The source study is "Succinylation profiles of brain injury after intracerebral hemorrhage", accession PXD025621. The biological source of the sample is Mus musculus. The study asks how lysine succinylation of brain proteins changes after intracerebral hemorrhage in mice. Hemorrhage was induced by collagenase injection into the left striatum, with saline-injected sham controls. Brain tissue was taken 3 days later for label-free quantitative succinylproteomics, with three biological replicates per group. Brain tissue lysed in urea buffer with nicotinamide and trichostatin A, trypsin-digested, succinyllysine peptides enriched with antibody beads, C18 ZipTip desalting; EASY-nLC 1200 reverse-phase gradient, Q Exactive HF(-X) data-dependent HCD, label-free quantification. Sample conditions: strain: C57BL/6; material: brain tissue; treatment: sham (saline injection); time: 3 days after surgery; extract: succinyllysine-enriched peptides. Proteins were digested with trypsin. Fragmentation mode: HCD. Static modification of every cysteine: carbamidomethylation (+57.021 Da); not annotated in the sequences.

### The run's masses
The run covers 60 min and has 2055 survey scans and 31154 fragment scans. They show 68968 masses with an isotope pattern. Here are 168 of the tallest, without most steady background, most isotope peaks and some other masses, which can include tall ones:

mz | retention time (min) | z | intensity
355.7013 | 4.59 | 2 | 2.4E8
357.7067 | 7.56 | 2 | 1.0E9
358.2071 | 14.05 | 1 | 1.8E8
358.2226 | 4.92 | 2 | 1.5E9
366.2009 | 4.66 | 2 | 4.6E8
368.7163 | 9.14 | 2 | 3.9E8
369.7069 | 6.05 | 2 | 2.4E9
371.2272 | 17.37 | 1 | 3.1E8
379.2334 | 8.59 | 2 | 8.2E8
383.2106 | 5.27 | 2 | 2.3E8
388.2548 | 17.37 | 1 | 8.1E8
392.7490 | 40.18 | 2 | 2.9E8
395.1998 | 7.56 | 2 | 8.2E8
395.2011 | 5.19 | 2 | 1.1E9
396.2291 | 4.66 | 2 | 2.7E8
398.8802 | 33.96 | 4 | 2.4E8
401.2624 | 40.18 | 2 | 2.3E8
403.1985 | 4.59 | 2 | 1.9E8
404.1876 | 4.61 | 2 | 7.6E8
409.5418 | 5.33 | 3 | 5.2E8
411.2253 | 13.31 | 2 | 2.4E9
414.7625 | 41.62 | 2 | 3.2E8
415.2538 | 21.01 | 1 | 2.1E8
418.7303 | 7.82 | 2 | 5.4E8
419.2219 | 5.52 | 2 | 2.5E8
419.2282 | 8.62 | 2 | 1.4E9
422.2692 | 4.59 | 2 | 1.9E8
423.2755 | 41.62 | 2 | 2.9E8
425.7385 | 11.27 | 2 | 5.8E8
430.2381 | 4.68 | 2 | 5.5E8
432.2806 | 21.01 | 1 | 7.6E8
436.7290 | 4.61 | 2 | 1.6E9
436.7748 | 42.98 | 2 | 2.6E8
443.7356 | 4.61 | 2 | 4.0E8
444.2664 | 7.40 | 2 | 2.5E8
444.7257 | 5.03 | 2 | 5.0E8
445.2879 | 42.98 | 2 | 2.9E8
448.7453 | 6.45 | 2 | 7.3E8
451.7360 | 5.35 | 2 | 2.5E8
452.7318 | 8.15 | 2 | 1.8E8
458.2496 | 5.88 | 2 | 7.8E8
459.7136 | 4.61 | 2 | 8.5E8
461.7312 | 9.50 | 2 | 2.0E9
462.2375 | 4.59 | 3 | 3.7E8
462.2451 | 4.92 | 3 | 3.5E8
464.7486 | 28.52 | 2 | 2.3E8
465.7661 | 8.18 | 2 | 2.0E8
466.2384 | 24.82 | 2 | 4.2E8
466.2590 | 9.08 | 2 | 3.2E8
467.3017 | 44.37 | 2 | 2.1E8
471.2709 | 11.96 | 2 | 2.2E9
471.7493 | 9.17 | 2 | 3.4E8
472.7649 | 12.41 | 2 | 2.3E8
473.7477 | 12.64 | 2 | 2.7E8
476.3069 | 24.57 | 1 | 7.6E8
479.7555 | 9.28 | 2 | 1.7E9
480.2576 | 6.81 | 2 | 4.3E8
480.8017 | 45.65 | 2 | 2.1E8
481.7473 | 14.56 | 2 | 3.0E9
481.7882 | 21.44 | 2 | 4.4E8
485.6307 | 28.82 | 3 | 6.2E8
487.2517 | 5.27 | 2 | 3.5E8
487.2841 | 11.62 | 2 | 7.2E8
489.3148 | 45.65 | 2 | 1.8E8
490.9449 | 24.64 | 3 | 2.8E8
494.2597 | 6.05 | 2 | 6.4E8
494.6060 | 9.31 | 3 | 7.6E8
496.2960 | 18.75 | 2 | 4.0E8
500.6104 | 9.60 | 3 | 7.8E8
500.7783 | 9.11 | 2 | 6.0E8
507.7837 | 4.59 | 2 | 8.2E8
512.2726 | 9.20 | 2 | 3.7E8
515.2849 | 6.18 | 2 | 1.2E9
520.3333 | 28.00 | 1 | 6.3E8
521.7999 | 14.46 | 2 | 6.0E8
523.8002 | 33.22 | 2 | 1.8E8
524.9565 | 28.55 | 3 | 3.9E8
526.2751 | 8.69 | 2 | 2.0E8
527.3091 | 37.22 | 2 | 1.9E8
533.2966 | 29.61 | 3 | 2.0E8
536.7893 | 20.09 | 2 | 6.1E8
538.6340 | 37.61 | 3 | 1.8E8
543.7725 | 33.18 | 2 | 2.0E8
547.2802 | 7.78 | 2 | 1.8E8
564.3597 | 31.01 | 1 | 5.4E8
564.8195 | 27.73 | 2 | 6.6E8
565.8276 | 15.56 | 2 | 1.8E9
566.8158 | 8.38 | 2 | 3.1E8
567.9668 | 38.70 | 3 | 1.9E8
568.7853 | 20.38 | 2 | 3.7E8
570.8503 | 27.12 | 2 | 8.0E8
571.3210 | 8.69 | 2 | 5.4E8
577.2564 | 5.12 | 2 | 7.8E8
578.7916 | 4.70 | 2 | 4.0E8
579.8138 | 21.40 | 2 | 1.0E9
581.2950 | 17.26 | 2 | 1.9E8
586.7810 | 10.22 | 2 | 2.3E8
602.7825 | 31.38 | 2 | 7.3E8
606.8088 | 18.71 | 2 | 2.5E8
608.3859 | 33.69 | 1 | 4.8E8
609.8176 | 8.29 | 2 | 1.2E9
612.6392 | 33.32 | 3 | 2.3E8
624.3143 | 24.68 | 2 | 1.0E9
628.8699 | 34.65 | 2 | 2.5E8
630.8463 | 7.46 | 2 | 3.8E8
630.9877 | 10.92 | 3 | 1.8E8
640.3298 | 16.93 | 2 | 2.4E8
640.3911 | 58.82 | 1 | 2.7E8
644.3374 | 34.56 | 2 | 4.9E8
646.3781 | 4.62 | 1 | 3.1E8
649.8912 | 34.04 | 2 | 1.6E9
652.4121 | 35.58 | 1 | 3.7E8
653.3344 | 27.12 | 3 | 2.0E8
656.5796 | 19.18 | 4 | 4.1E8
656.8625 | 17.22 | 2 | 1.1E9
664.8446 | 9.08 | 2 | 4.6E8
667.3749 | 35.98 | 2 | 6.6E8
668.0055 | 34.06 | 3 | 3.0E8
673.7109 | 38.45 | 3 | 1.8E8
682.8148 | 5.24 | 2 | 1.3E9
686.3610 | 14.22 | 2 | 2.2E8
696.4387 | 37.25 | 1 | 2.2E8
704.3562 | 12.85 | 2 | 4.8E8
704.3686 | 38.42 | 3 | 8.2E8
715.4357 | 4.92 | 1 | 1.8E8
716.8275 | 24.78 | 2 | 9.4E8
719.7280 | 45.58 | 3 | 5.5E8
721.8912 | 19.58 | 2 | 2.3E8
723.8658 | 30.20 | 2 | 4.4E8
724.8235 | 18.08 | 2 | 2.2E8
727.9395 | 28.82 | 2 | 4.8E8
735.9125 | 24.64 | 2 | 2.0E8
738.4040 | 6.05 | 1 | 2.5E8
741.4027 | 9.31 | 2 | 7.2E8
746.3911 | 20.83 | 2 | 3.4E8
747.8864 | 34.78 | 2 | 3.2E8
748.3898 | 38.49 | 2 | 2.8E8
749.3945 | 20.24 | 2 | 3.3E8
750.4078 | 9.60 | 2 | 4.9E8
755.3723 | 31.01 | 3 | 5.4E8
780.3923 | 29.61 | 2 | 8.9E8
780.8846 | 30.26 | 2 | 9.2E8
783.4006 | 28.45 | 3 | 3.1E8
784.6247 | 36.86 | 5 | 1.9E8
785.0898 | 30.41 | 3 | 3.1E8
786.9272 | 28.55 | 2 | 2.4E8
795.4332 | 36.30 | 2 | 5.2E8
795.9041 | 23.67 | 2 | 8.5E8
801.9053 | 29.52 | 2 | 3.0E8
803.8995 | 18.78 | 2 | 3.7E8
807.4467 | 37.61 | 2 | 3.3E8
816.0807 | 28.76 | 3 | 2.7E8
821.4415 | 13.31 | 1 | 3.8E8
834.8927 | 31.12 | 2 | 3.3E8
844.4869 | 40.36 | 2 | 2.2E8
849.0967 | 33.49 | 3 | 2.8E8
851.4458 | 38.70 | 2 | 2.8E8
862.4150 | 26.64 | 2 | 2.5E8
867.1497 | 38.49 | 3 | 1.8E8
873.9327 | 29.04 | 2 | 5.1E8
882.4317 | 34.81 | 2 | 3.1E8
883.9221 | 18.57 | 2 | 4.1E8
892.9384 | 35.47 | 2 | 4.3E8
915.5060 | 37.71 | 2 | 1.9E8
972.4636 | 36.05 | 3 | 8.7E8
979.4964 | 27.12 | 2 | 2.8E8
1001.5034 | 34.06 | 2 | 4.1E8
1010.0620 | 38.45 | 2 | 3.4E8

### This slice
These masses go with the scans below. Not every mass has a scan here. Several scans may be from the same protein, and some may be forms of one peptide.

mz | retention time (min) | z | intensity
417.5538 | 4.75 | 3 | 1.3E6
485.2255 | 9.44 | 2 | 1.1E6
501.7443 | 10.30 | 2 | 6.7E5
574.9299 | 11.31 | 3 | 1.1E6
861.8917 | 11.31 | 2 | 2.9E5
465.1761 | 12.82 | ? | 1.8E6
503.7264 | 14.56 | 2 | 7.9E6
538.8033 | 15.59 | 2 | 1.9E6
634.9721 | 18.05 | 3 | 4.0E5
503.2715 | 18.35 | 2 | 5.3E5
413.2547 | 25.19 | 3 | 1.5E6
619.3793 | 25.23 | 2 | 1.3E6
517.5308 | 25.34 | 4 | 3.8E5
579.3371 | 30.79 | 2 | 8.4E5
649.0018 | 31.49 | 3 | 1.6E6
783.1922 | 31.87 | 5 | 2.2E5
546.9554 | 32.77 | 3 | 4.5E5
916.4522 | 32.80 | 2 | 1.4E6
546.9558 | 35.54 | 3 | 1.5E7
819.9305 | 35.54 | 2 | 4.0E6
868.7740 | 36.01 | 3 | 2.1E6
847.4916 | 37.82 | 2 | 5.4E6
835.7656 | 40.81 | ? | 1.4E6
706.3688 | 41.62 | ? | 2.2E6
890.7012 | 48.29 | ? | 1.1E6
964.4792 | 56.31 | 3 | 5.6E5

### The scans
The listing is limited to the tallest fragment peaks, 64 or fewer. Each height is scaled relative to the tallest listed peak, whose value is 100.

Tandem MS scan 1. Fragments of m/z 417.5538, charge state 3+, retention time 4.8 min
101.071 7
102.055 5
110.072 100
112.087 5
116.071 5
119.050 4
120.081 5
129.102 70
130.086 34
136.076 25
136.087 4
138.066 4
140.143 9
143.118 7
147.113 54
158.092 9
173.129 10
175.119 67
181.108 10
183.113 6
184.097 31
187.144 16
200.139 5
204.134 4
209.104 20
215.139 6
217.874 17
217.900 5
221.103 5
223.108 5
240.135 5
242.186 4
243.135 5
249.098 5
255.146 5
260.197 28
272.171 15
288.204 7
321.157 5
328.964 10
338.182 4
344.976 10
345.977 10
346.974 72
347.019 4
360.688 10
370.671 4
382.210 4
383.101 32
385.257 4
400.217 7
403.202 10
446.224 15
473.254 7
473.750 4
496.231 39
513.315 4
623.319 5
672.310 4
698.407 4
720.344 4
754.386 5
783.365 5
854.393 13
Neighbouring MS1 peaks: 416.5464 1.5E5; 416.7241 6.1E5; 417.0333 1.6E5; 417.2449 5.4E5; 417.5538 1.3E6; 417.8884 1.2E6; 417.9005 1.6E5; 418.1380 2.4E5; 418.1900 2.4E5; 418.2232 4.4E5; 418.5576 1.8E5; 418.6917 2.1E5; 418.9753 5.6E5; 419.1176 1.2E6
Ions assigned: 147.11 is y1, 260.20 is y2, 209.10 is b2, 403.20 is b6++, 496.23 is b8++, 129.10 is y1-H2O, 130.09 is y1-NH3, 242.19 is y2-H2O, 321.16 is y6-NH3++, 181.11 is a2, 110.07 is H immonium, 112.09 is R-NH3 immonium
Candidate sequences:
#1 HAK[Succinyl]RPDADLK | 90%

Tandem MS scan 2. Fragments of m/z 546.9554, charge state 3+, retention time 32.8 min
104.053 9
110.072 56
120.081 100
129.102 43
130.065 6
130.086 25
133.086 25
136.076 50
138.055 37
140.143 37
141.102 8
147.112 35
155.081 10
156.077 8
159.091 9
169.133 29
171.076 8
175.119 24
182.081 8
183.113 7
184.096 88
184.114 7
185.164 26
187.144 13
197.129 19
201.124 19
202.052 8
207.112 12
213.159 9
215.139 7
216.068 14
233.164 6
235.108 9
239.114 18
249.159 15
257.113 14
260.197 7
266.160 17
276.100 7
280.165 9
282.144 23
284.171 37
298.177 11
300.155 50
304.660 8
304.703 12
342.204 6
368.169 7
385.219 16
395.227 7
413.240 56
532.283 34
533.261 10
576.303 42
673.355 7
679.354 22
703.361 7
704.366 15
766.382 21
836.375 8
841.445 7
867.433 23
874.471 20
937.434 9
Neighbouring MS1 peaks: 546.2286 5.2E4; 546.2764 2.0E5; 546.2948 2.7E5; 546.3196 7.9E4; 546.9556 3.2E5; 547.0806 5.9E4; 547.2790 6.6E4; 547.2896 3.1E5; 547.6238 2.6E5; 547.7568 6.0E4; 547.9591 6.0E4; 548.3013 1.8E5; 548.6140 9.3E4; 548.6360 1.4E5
Ions assigned: 147.11 is y1, 284.17 is y2, 385.22 is y3, 532.28 is y4, 679.35 is y5, 766.38 is y6, 867.43 is y7, 300.16 is b2, 413.24 is b3, 576.30 is b4, 673.36 is b5, 129.10 is y1-H2O, 130.09 is y1-NH3, 266.16 is y2-H2O, 282.14 is b2-H2O, 395.23 is b3-H2O, 169.13 is internal-PV-CO, 183.11 is internal-VT-H2O, 197.13 is internal-PV, 201.12 is internal-VT, 207.11 is internal-SF-CO, 235.11 is internal-SF, 239.11 is internal-TH, 280.17 is internal-PVT-H2O, 298.18 is internal-PVT, 342.20 is internal-K[Succinyl]L, 110.07 is H immonium, 120.08 is F immonium, 136.08 is Y immonium
Candidate sequences:
#1 AK[Succinyl]LYPVTSFFTHK | 99%

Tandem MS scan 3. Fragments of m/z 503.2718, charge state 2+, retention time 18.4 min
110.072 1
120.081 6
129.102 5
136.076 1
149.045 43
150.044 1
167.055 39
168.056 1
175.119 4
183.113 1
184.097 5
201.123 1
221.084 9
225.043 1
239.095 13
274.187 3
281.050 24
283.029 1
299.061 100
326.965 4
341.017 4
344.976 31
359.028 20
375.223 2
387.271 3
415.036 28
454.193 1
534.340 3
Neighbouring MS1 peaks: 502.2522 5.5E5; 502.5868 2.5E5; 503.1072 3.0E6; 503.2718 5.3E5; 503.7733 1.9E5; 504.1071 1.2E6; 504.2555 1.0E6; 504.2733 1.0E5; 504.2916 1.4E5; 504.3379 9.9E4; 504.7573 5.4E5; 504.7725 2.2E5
Ions assigned: 175.12 is y1, 274.19 is y2, 387.27 is y3, 534.34 is y4, 454.19 is b3-H2O, 120.08 is F immonium
Candidate sequences:
#1 ENK[Succinyl]FIVR | 90%

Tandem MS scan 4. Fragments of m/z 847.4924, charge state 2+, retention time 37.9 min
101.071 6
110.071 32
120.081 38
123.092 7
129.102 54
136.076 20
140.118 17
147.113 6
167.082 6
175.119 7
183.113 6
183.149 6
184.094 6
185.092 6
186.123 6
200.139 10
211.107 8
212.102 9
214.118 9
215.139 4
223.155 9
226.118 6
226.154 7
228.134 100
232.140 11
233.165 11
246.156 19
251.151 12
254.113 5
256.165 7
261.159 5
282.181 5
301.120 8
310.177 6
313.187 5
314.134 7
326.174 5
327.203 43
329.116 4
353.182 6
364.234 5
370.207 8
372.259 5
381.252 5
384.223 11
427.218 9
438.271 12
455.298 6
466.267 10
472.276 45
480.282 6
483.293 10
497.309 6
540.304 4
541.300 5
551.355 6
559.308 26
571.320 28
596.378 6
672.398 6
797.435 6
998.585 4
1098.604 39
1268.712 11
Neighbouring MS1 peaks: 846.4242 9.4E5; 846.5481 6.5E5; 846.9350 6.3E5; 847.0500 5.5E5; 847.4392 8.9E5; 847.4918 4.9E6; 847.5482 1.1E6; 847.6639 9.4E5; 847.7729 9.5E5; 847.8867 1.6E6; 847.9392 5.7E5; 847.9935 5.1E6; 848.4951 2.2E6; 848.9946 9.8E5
Ions assigned: 147.11 is y1, 472.28 is y3, 559.31 is y4, 672.40 is y5, 1098.60 is y9, 1268.71 is y11, 228.13 is b2, 327.20 is b3, 483.29 is b5, 596.38 is b6, 129.10 is y1-H2O, 541.30 is y4-H2O, 211.11 is b2-NH3, 310.18 is b3-NH3, 466.27 is b5-NH3, 200.14 is a2, 455.30 is a5, 256.17 is internal-VVG, 313.19 is internal-NVV, 314.13 is internal-PSE, 370.21 is internal-NVVG, 427.22 is internal-IPSE, 540.30 is internal-PSEII
Candidate sequences:
#1 LNVVGIPSEIISPK[Succinyl]K | 99%

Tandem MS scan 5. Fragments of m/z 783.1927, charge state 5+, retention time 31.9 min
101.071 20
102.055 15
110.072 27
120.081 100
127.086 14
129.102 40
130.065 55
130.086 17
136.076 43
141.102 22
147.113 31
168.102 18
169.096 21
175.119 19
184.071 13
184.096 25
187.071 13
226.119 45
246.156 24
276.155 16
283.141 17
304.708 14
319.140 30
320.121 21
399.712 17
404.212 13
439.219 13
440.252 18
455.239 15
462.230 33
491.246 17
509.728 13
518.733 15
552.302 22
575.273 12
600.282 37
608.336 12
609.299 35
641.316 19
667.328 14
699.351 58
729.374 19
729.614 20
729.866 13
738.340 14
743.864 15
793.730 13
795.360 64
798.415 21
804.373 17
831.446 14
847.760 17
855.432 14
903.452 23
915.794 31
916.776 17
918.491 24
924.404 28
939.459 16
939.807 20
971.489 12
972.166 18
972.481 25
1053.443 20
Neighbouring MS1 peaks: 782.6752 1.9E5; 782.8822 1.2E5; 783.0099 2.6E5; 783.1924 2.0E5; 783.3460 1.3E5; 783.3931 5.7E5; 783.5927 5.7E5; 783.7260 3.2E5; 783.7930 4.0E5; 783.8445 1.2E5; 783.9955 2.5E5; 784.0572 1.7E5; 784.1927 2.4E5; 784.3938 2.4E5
Ions assigned: 147.11 is y1, 276.16 is y2, 439.22 is y3, 552.30 is y4, 667.33 is y5, 903.45 is y7, 743.86 is y12++, 847.76 is y20+++, 915.79 is y22+++, 939.46 is y23+++, 440.25 is b4, 600.28 is b5, 699.35 is b6, 798.42 is b7, 855.43 is b8, 129.10 is y1-H2O, 130.09 is y1-NH3, 226.12 is internal-GPA, 283.14 is internal-GPAG, 491.25 is internal-VDIY, 101.07 is Q immonium, 102.06 is E immonium, 110.07 is H immonium, 120.08 is F immonium, 136.08 is Y immonium
Candidate sequences:
#1 TPQICVVGSGPAGFYTAQHLLK[Succinyl]HHTHAHVDIYEK | 90%
Further peaks fit a co-eluting peptide: AFVHWYVGEGM[Oxidation]EEGEFSEAR, 3+, precursor 782.68. Ions: 175.12 is y1, 246.16 is y2, 455.24 is b4, 462.23 is y4, 609.30 is y5, 641.32 is b5, 738.34 is y6, 795.36 is y7, 924.40 is y8, 1053.44 is y9

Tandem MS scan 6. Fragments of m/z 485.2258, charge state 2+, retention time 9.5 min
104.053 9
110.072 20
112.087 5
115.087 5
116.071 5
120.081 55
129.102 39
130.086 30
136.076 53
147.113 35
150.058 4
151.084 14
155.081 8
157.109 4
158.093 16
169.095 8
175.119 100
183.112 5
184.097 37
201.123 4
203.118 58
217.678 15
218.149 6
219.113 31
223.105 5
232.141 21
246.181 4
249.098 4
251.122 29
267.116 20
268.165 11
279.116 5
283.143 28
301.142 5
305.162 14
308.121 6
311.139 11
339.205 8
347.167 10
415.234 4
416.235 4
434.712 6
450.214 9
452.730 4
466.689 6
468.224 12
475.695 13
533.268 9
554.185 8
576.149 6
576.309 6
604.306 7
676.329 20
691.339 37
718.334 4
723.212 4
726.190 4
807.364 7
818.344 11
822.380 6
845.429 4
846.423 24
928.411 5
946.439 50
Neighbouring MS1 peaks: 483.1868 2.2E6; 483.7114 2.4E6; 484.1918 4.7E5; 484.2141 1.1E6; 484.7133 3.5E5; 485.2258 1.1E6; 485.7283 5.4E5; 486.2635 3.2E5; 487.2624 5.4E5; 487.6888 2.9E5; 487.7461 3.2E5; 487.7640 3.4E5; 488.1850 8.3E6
Ions assigned: none
Candidate sequences: not identified

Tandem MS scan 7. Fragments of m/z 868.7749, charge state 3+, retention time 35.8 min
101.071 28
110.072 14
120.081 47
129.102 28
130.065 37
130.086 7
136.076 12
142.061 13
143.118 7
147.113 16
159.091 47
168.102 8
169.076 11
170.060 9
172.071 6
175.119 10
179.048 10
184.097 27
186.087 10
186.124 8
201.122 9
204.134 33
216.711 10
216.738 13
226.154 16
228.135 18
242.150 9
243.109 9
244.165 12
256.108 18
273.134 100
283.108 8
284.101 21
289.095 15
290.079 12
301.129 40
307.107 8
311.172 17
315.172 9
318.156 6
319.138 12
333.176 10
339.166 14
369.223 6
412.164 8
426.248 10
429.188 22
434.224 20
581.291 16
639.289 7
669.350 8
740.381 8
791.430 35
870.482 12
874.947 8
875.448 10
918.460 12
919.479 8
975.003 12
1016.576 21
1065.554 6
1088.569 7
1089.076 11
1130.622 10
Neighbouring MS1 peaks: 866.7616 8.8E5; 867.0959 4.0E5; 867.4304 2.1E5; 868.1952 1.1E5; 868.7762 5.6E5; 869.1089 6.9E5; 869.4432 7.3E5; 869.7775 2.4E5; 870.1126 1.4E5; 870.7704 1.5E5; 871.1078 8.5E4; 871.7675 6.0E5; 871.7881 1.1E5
Ions assigned: 147.11 is y1, 204.13 is y2, 333.18 is y3, 434.22 is y4, 581.29 is y5, 791.43 is y7, 1016.58 is y9, 1130.62 is y10, 874.95 is y15++, 918.46 is y16++, 975.00 is y17++, 1088.57 is y20++, 301.13 is b2, 429.19 is b3, 129.10 is y1-H2O, 130.09 is y1-NH3, 186.12 is y2-H2O, 284.10 is b2-NH3, 412.16 is b3-NH3, 639.29 is b6-NH3, 273.13 is a2, 186.09 is internal-QG, 201.12 is internal-LS, 226.15 is internal-PK, 228.14 is internal-GGI, 243.11 is internal-QGG, 101.07 is Q immonium, 120.08 is F immonium, 159.09 is W immonium, 875.45 is y15++ isotope, 1089.08 is y20++ isotope
Candidate sequences:
#1 NWQGGILSGGFEK[Succinyl]NPKPIFTEGK | 99%

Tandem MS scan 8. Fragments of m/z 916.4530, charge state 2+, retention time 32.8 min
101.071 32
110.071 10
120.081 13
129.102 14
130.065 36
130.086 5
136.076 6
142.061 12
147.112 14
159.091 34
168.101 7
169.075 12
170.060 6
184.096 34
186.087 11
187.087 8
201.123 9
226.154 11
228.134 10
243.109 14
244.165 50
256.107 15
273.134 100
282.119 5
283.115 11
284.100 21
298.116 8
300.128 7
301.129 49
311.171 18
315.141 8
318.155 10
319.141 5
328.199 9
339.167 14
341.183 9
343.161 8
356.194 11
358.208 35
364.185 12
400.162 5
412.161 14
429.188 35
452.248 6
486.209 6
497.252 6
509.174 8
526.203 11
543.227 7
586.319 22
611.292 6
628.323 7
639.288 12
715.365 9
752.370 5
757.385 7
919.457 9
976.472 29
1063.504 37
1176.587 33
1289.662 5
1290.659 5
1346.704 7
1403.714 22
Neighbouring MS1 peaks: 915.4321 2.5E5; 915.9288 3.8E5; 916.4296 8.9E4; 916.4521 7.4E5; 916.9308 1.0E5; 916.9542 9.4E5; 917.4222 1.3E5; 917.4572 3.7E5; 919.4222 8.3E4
Against scan 7, this peptide measures about 772.41 Da lighter. The peaks in common include scan 7's b2, b3 and y1. Shifted by that mass: scan 7's y9 to 244.17 (y2 here), y10 to 358.21 (y3 here).
Ions assigned: 147.11 is y1, 244.17 is y2, 358.21 is y3, 586.32 is y4, 715.37 is y5, 919.46 is y7, 976.47 is y8, 1063.50 is y9, 1176.59 is y10, 1289.66 is y11, 1346.70 is y12, 1403.71 is y13, 301.13 is b2, 429.19 is b3, 486.21 is b4, 543.23 is b5, 129.10 is y1-H2O, 130.09 is y1-NH3, 226.15 is y2-H2O, 341.18 is y3-NH3, 757.39 is y14-H2O++, 283.12 is b2-H2O, 284.10 is b2-NH3, 412.16 is b3-NH3, 526.20 is b5-NH3, 639.29 is b6-NH3, 752.37 is b7-NH3, 273.13 is a2, 186.09 is internal-QG, 201.12 is internal-LS, 228.13 is internal-GGI, 243.11 is internal-QGG, 343.16 is internal-K[Succinyl]N, 356.19 is internal-QGGI, 101.07 is Q immonium, 120.08 is F immonium, 159.09 is W immonium, 1290.66 is y11 isotope
Candidate sequences:
#1 NWQGGILSGGFEK[Succinyl]NPK | 90%

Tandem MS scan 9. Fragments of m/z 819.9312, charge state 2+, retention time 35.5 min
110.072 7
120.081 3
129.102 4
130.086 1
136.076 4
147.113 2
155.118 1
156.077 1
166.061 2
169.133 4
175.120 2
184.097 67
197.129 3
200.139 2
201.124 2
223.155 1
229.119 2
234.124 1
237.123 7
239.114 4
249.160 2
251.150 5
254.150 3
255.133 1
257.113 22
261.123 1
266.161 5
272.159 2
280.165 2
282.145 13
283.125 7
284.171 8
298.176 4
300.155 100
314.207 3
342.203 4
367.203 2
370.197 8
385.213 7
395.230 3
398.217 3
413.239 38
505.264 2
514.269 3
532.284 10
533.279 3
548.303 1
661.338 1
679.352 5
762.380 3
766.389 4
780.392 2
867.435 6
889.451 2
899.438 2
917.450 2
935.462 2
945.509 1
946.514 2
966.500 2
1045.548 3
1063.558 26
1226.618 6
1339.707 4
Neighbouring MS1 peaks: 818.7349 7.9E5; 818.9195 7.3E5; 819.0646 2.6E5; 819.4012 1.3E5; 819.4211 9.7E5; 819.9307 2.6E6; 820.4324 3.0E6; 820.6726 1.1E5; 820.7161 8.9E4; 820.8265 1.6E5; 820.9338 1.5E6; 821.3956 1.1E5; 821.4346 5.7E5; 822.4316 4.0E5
The same neutral mass as scan 2, at another charge, but 3 min later. Recurring here: that scan's b3, y1, y2, y3, y4, y5, y6 and y7.
Ions assigned: 147.11 is y1, 284.17 is y2, 385.21 is y3, 532.28 is y4, 679.35 is y5, 766.39 is y6, 867.44 is y7, 966.50 is y8, 1063.56 is y9, 1226.62 is y10, 1339.71 is y11, 300.16 is b2, 413.24 is b3, 129.10 is y1-H2O, 130.09 is y1-NH3, 266.16 is y2-H2O, 367.20 is y3-H2O, 661.34 is y5-H2O, 1045.55 is y9-H2O, 282.15 is b2-H2O, 283.13 is b2-NH3, 395.23 is b3-H2O, 272.16 is a2, 169.13 is internal-PV-CO, 197.13 is internal-PV, 201.12 is internal-VT, 239.11 is internal-TH, 261.12 is internal-YP, 280.17 is internal-PVT-H2O, 298.18 is internal-PVT, 314.21 is internal-K[Succinyl]L-CO, 342.20 is internal-K[Succinyl]L, 505.26 is internal-K[Succinyl]LY, 110.07 is H immonium, 120.08 is F immonium, 136.08 is Y immonium
Candidate sequences:
#1 AK[Succinyl]LYPVTSFFTHK | 99%

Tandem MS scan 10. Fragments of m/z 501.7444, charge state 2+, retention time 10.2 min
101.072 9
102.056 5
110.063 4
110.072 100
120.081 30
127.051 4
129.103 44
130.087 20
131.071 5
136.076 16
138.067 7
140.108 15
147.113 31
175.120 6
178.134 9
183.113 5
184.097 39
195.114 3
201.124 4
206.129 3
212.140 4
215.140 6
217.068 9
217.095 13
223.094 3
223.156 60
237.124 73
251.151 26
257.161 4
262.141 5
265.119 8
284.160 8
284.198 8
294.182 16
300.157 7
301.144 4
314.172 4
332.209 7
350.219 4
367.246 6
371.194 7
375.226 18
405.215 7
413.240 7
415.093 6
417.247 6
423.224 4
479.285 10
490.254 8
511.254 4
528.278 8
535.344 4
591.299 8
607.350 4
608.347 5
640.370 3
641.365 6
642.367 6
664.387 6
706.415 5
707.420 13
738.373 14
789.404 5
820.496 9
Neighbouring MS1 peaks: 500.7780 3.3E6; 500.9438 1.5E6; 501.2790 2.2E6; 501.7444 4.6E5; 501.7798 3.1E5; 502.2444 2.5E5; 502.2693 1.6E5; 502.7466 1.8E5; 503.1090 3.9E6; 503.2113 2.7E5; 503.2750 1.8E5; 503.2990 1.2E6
Ions assigned: 147.11 is y1, 375.23 is y2, 490.25 is y3, 591.30 is y4, 738.37 is y5, 265.12 is b2, 129.10 is y1-H2O, 130.09 is y1-NH3, 237.12 is a2, 120.08 is F immonium, 136.08 is Y immonium
Candidate sequences:
#1 TYFTDK[Succinyl]K | 99%

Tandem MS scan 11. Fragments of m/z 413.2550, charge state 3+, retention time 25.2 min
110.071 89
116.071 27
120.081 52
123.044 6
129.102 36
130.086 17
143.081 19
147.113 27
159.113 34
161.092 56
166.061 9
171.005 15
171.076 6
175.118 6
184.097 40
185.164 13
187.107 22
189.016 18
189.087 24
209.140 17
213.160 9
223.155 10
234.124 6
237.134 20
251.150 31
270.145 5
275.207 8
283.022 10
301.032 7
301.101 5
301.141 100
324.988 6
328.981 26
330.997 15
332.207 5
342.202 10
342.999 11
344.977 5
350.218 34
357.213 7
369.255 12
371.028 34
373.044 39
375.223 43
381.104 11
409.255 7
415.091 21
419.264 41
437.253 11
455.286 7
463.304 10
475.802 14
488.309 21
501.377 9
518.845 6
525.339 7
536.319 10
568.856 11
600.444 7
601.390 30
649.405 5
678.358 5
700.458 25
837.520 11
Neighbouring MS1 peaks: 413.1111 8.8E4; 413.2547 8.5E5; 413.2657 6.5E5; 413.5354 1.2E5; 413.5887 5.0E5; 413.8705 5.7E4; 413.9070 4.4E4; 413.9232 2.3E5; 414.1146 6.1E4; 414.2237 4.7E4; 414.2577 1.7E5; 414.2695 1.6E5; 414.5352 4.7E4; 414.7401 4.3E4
Ions assigned: 147.11 is y1, 375.22 is y2, 488.31 is y3, 601.39 is y4, 700.46 is y5, 837.52 is y6, 419.26 is y6++, 475.80 is y7++, 525.34 is y8++, 568.86 is y9++, 189.09 is b2, 129.10 is y1-H2O, 130.09 is y1-NH3, 357.21 is y2-H2O, 171.08 is b2-H2O, 270.15 is b3-H2O, 161.09 is a2, 350.22 is internal-VLH, 437.25 is internal-SVLH, 455.29 is internal-LIK[Succinyl], 463.30 is internal-LHVL, 110.07 is H immonium
Candidate sequences:
#1 TSVLHVLIK[Succinyl]K | 99%

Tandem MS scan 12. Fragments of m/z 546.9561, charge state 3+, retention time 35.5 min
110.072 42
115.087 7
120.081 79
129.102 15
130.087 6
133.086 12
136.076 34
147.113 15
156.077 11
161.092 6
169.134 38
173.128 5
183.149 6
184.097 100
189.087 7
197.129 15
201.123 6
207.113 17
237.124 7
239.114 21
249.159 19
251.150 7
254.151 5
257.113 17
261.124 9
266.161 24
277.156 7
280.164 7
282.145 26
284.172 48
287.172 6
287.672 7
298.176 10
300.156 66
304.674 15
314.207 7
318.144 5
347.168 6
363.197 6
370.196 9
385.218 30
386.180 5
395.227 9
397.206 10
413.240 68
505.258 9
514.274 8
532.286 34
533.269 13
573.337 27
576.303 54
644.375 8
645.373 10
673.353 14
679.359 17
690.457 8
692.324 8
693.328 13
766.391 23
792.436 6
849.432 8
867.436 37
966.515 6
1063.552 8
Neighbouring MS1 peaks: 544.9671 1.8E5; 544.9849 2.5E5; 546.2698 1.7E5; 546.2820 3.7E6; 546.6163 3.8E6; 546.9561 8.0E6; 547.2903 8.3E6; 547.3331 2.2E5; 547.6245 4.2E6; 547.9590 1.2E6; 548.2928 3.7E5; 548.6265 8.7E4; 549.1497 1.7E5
The same neutral mass as scan 9, at another charge and at about the same time. The peaks in common include scan 9's y2, y3, y4, y5, y6, y7, y8 and y9.
Ions assigned: 147.11 is y1, 284.17 is y2, 385.22 is y3, 532.29 is y4, 679.36 is y5, 766.39 is y6, 867.44 is y7, 966.52 is y8, 1063.55 is y9, 300.16 is b2, 413.24 is b3, 576.30 is b4, 673.35 is b5, 129.10 is y1-H2O, 130.09 is y1-NH3, 266.16 is y2-H2O, 514.27 is y4-H2O, 849.43 is y7-H2O, 282.15 is b2-H2O, 395.23 is b3-H2O, 161.09 is internal-TS-CO, 169.13 is internal-PV-CO, 173.13 is internal-VT-CO, 189.09 is internal-TS, 197.13 is internal-PV, 201.12 is internal-VT, 239.11 is internal-TH, 249.16 is internal-LY-CO, 261.12 is internal-YP, 277.16 is internal-LY, 280.16 is internal-PVT-H2O, 298.18 is internal-PVT, 386.18 is internal-FTH, 110.07 is H immonium, 120.08 is F immonium, 136.08 is Y immonium
Candidate sequences:
#1 AK[Succinyl]LYPVTSFFTHK | 99%

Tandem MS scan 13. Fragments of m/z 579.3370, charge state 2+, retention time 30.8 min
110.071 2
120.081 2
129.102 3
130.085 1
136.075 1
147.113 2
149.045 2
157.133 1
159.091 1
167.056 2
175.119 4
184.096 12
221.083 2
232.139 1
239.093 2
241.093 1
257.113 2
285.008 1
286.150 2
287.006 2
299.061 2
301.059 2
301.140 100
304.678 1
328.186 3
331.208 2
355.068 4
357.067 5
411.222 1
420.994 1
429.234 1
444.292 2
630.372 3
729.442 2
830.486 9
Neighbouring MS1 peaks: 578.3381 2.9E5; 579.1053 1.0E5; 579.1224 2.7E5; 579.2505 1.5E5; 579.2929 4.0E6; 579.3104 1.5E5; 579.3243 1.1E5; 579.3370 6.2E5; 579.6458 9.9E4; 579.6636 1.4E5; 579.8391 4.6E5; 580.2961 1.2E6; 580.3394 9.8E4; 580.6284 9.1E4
Ions assigned: 175.12 is y1, 232.14 is y2, 331.21 is y3, 444.29 is y4, 630.37 is y5, 729.44 is y6, 830.49 is y7, 328.19 is b2, 429.23 is b3, 411.22 is b3-H2O, 159.09 is W immonium
Candidate sequences:
#1 VK[Succinyl]TVWIVGR | 99%

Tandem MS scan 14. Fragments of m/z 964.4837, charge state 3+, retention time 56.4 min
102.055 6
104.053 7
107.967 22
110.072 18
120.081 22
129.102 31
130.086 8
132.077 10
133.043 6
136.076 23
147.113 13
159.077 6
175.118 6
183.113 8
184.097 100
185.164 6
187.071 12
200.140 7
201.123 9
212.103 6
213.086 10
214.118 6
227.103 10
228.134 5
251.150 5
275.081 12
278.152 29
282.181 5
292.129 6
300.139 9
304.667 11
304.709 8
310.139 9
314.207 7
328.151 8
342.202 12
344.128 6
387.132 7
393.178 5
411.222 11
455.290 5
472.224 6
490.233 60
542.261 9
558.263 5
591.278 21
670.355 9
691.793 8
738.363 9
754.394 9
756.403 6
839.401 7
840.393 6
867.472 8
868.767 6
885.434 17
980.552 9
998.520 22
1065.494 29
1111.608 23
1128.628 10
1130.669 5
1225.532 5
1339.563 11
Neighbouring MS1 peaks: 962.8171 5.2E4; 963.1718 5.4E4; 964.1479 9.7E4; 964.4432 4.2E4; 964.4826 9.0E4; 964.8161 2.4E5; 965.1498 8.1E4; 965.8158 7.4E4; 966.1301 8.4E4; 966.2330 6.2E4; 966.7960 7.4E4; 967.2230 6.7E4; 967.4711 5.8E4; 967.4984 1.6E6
Ions assigned: 147.11 is y1, 278.15 is y2, 393.18 is y3, 490.23 is y4, 591.28 is y5, 738.36 is y6, 839.40 is y7, 1065.49 is y9, 1225.53 is y10, 1339.56 is y11, 300.14 is b3, 542.26 is b5, 756.40 is b7, 885.43 is b8, 998.52 is b9, 1111.61 is b10, 670.36 is b11++, 129.10 is y1-H2O, 130.09 is y1-NH3, 472.22 is y4-H2O, 213.09 is internal-PD, 214.12 is internal-VN, 227.10 is internal-PE, 275.08 is internal-NC, 282.18 is internal-PAL, 310.14 is internal-PET-H2O, 314.21 is internal-LK[Succinyl]-CO, 328.15 is internal-PET, 342.20 is internal-LK[Succinyl], 344.13 is internal-PDM, 387.13 is internal-CPE, 411.22 is internal-PALE, 455.29 is internal-ILK[Succinyl], 102.06 is E immonium, 104.05 is M immonium, 120.08 is F immonium, 133.04 is C(cam) immonium
Candidate sequences:
#1 MPALETLEILK[Succinyl]LVNCPETFTPDMK picked at isotope +1 | 90%

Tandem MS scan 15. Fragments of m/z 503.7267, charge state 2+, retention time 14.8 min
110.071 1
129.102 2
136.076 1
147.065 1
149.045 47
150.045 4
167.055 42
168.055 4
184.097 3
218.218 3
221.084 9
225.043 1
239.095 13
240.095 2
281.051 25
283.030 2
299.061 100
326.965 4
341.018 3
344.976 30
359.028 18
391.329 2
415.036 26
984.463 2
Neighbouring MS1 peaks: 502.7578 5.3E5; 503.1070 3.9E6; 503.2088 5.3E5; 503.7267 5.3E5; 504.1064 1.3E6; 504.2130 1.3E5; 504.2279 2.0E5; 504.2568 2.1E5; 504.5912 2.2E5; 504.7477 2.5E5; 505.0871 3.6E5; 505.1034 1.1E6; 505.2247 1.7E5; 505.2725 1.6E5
Ions assigned: none
Candidate sequences: no reliable match

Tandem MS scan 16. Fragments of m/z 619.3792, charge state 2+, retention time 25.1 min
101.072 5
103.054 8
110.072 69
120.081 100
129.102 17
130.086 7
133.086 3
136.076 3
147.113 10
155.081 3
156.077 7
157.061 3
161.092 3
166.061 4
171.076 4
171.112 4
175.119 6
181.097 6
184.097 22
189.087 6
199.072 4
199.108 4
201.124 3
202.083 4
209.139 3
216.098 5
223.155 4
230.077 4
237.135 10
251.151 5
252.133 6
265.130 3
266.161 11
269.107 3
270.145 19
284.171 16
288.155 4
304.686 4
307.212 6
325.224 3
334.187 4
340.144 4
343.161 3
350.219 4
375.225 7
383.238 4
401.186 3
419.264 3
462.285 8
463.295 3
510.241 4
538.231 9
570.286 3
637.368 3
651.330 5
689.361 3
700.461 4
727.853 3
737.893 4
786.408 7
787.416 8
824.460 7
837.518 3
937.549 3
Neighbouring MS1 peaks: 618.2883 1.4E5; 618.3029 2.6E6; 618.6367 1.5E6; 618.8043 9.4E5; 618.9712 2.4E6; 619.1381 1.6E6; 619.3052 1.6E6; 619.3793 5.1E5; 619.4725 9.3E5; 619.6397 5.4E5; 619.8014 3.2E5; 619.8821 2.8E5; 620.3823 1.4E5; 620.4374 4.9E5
Same neutral mass as scan 11, at another charge and at about the same time. Shared peaks include scan 11's b2, y1, y2, y5, y6 and y6++.
Ions assigned: 147.11 is y1, 375.23 is y2, 700.46 is y5, 837.52 is y6, 419.26 is y6++, 189.09 is b2, 288.16 is b3, 637.37 is b6, 129.10 is y1-H2O, 130.09 is y1-NH3, 171.08 is b2-H2O, 270.15 is b3-H2O, 161.09 is a2, 350.22 is internal-VLH, 110.07 is H immonium
Candidate sequences:
#1 TSVLHVLIK[Succinyl]K | 99%

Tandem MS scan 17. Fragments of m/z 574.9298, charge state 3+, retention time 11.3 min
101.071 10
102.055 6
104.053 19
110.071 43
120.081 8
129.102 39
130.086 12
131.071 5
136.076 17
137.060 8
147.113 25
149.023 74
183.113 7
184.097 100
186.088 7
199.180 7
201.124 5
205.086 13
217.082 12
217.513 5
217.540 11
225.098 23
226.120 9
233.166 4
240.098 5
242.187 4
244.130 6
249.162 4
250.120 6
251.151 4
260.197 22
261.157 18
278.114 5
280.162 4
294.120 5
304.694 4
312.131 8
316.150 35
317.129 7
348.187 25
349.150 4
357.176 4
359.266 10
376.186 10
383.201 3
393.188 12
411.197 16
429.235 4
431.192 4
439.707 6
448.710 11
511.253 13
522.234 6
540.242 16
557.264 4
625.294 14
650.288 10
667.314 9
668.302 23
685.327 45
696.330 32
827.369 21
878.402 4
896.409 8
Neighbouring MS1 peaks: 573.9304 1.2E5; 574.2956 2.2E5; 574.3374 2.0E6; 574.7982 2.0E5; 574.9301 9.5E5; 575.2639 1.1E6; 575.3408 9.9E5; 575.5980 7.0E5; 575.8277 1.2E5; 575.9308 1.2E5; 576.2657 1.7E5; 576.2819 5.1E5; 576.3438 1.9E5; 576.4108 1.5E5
Ions assigned: 147.11 is y1, 261.16 is y2, 348.19 is y3, 511.25 is y4, 625.29 is y5, 696.33 is y6, 827.37 is y7, 225.10 is b2, 312.13 is b3, 411.20 is b4, 540.24 is b5, 668.30 is b6, 896.41 is b7, 448.71 is b7++, 129.10 is y1-H2O, 130.09 is y1-NH3, 244.13 is y2-NH3, 294.12 is b3-H2O, 393.19 is b4-H2O, 522.23 is b5-H2O, 650.29 is b6-H2O, 878.40 is b7-H2O, 439.71 is b7-H2O++, 383.20 is a4, 186.09 is internal-AN, 250.12 is internal-NY-CO, 278.11 is internal-NY, 316.15 is internal-SVE, 317.13 is internal-MAN, 349.15 is internal-ANY, 357.18 is internal-QK[Succinyl], 101.07 is Q immonium, 102.06 is E immonium, 104.05 is M immonium, 110.07 is H immonium, 136.08 is Y immonium
Candidate sequences:
#1 HSSVEQK[Succinyl]MANYSNK | 99%

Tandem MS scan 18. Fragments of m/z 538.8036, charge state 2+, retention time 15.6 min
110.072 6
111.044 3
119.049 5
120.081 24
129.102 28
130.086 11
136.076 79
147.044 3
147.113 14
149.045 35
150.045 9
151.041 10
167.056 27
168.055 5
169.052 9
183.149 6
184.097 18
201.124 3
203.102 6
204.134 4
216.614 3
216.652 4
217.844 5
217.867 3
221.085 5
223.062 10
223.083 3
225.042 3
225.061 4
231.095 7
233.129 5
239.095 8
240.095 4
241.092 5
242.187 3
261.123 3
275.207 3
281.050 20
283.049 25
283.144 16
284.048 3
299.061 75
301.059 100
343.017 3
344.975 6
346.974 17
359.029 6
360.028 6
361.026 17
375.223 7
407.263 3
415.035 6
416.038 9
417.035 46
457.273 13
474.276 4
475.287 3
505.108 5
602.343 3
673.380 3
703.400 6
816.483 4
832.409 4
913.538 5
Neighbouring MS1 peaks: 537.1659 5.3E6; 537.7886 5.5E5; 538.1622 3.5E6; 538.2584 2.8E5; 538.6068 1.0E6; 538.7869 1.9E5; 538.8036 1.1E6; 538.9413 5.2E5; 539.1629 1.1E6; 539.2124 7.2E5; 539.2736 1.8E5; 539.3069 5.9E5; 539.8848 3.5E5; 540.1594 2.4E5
Ions assigned: 147.11 is y1, 475.29 is y4, 703.40 is y5, 816.48 is y6, 913.54 is y7, 457.27 is y7++, 261.12 is b2, 129.10 is y1-H2O, 130.09 is y1-NH3, 242.19 is y2-H2O, 233.13 is a2, 136.08 is Y immonium
Candidate sequences:
#1 YPIK[Succinyl]QSLK | 99%

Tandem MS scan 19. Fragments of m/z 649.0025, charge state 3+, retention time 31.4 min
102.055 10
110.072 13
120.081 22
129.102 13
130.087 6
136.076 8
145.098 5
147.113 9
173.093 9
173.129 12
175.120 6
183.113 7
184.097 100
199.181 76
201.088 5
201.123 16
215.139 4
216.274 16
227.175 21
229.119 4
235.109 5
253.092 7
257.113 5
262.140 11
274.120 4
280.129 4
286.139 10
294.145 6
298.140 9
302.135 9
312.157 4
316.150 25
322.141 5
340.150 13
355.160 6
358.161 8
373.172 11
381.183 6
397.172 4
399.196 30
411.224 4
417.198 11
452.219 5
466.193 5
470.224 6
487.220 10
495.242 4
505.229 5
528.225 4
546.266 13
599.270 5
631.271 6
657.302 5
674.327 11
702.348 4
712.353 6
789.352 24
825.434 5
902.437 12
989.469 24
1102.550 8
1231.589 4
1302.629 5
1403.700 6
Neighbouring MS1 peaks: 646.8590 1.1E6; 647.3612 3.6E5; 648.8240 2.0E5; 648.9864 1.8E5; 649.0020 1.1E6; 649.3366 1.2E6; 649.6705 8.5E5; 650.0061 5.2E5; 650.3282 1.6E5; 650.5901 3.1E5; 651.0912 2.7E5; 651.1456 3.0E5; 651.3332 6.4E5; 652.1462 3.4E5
Ions assigned: 147.11 is y1, 262.14 is y2, 399.20 is y3, 546.27 is y4, 674.33 is y5, 789.35 is y6, 902.44 is y7, 989.47 is y8, 495.24 is y8++, 1102.55 is y9, 1231.59 is y10, 1302.63 is y11, 702.35 is y12++, 227.18 is b2, 129.10 is y1-H2O, 130.09 is y1-NH3, 381.18 is y3-H2O, 657.30 is y5-NH3, 825.43 is b7-H2O, 199.18 is a2, 145.10 is internal-TA-CO, 173.09 is internal-TA, 173.13 is internal-LS-CO, 183.11 is internal-LS-H2O, 201.09 is internal-AE, 201.12 is internal-LS, 229.12 is internal-LD, 253.09 is internal-HD, 298.14 is internal-SK[Succinyl]-H2O, 302.14 is internal-TAE, 316.15 is internal-SK[Succinyl], 417.20 is internal-SK[Succinyl]T, 102.06 is E immonium, 110.07 is H immonium, 120.08 is F immonium
Candidate sequences:
#1 LLSK[Succinyl]TAELSLDQFHDK | 99%

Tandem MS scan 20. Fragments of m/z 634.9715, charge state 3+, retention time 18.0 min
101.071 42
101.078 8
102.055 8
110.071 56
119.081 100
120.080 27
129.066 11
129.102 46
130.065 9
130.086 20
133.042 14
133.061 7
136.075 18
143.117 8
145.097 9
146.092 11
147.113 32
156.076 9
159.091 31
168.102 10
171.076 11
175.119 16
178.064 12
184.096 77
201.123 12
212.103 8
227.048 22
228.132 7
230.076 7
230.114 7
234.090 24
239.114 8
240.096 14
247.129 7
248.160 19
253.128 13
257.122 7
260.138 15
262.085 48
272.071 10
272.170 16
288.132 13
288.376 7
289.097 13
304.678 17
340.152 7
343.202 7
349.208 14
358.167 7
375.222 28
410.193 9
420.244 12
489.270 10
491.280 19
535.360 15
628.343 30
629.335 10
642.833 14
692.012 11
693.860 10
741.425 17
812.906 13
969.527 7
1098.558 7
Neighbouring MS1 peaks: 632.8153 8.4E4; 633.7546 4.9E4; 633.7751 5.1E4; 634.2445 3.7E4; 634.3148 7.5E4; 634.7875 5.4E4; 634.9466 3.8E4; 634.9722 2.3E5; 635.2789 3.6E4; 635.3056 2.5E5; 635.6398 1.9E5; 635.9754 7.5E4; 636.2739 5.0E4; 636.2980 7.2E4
Ions assigned: 147.11 is y1, 248.16 is y2, 349.21 is y3, 420.24 is y4, 491.28 is y5, 628.34 is y6, 741.43 is y7, 969.53 is y8, 642.83 is y10++, 262.09 is b2, 129.10 is y1-H2O, 130.09 is y1-NH3, 812.91 is y13-NH3++, 234.09 is a2, 101.07 is Q immonium, 102.06 is E immonium, 110.07 is H immonium, 133.04 is C(cam) immonium, 159.09 is W immonium
Candidate sequences:
#1 TCQQTWEK[Succinyl]LHAATTK | 99%

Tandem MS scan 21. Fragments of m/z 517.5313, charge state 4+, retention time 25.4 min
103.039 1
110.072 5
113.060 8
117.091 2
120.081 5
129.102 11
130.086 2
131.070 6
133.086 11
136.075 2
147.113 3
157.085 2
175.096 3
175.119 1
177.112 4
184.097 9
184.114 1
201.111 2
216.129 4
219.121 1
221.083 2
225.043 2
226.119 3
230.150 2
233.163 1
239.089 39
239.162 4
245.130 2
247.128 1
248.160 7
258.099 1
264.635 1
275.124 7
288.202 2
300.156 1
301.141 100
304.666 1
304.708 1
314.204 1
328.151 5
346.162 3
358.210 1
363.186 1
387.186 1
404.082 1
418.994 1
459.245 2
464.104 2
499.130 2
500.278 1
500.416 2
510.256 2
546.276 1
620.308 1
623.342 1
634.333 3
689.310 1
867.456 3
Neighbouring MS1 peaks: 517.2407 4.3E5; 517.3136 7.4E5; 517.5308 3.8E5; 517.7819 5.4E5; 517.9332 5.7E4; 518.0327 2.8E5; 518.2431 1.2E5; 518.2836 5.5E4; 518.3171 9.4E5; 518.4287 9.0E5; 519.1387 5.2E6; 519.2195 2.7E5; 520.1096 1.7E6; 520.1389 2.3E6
Ions assigned: 147.11 is y1, 248.16 is y2, 363.19 is y3, 510.26 is y4, 623.34 is y5, 867.46 is y7, 275.12 is b2, 346.16 is b3, 459.25 is b4, 546.28 is b5, 129.10 is y1-H2O, 130.09 is y1-NH3, 230.15 is y2-H2O, 328.15 is b3-H2O, 264.64 is b5-H2O++, 300.16 is b6-H2O++, 247.13 is a2, 110.07 is H immonium, 120.08 is F immonium
Candidate sequences:
#1 HHAISAK[Succinyl]LNKPFLFDTK | 50%
#2 HHAISAKLNK[Succinyl]PFLFDTK | 40%
These differ only in where the modification sits.

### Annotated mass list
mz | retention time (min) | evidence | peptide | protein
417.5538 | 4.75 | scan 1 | HAK[Succinyl]RPDADLK | Canx
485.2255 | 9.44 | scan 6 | unlabelled | -
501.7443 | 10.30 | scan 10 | TYFTDK[Succinyl]K | Canx
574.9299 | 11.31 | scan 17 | HSSVEQK[Succinyl]MANYSNK | Pdpr
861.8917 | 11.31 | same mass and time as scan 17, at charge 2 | HSSVEQK[Succinyl]MANYSNK | Pdpr
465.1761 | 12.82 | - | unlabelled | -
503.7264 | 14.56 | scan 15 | unlabelled | -
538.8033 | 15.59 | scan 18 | YPIK[Succinyl]QSLK | Atp6v1c1
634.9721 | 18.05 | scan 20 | TCQQTWEK[Succinyl]LHAATTK | Atp6v1c1
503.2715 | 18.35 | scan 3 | ENK[Succinyl]FIVR | Atp6v1c1 (or a close relative)
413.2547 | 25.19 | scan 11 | TSVLHVLIK[Succinyl]K | Pdpr
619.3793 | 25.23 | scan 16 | TSVLHVLIK[Succinyl]K | Pdpr
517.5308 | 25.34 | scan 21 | HHAISAK[Succinyl]LNKPFLFDTK (site uncertain) | Canx
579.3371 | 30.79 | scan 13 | VK[Succinyl]TVWIVGR | Fdxr
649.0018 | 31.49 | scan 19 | LLSK[Succinyl]TAELSLDQFHDK | Canx
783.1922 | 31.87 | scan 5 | TPQICVVGSGPAGFYTAQHLLK[Succinyl]HHTHAHVDIYEK | Fdxr
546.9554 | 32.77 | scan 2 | AK[Succinyl]LYPVTSFFTHK | Pdpr
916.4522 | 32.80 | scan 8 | NWQGGILSGGFEK[Succinyl]NPK | Pdpr
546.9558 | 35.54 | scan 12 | AK[Succinyl]LYPVTSFFTHK | Pdpr
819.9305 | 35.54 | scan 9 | AK[Succinyl]LYPVTSFFTHK | Pdpr
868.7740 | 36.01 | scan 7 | NWQGGILSGGFEK[Succinyl]NPKPIFTEGK | Pdpr
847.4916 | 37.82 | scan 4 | LNVVGIPSEIISPK[Succinyl]K | Pdpr
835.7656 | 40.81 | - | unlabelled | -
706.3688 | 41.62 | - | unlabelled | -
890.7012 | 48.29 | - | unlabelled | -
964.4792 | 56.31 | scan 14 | MPALETLEILK[Succinyl]LVNCPETFTPDMK picked at isotope +1 | Pdpr

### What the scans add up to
- Scans 1, 10, 19 and 21: 4 peptides of Calnexin (Canx, P35564). These scans cover residues 129-145, 168-183 and 219-235 of its 591 residues.
- Scans 2, 4, 7, 8, 9, 11, 12, 14, 16 and 17: 7 peptides of Pyruvate dehydrogenase phosphatase regulatory subunit, mitochondrial (Pdpr, Q7TSQ8). These scans cover residues 93-106, 146-160, 209-218, 294-316, 342-365 and 852-864 of its 878 residues.
- Scans 3, 18 and 20: 3 peptides of V-type proton ATPase subunit C 1 (Atp6v1c1, Q9Z1G3). These scans cover residues 14-28, 112-119 and 243-249 of its 382 residues. 1 of the peptides could also come from a close relative.
- Scans 5 and 13: 2 peptides of NADPH:adrenodoxin oxidoreductase, mitochondrial (Fdxr, Q61578). These scans cover residues 40-73 and 223-231 of its 494 residues.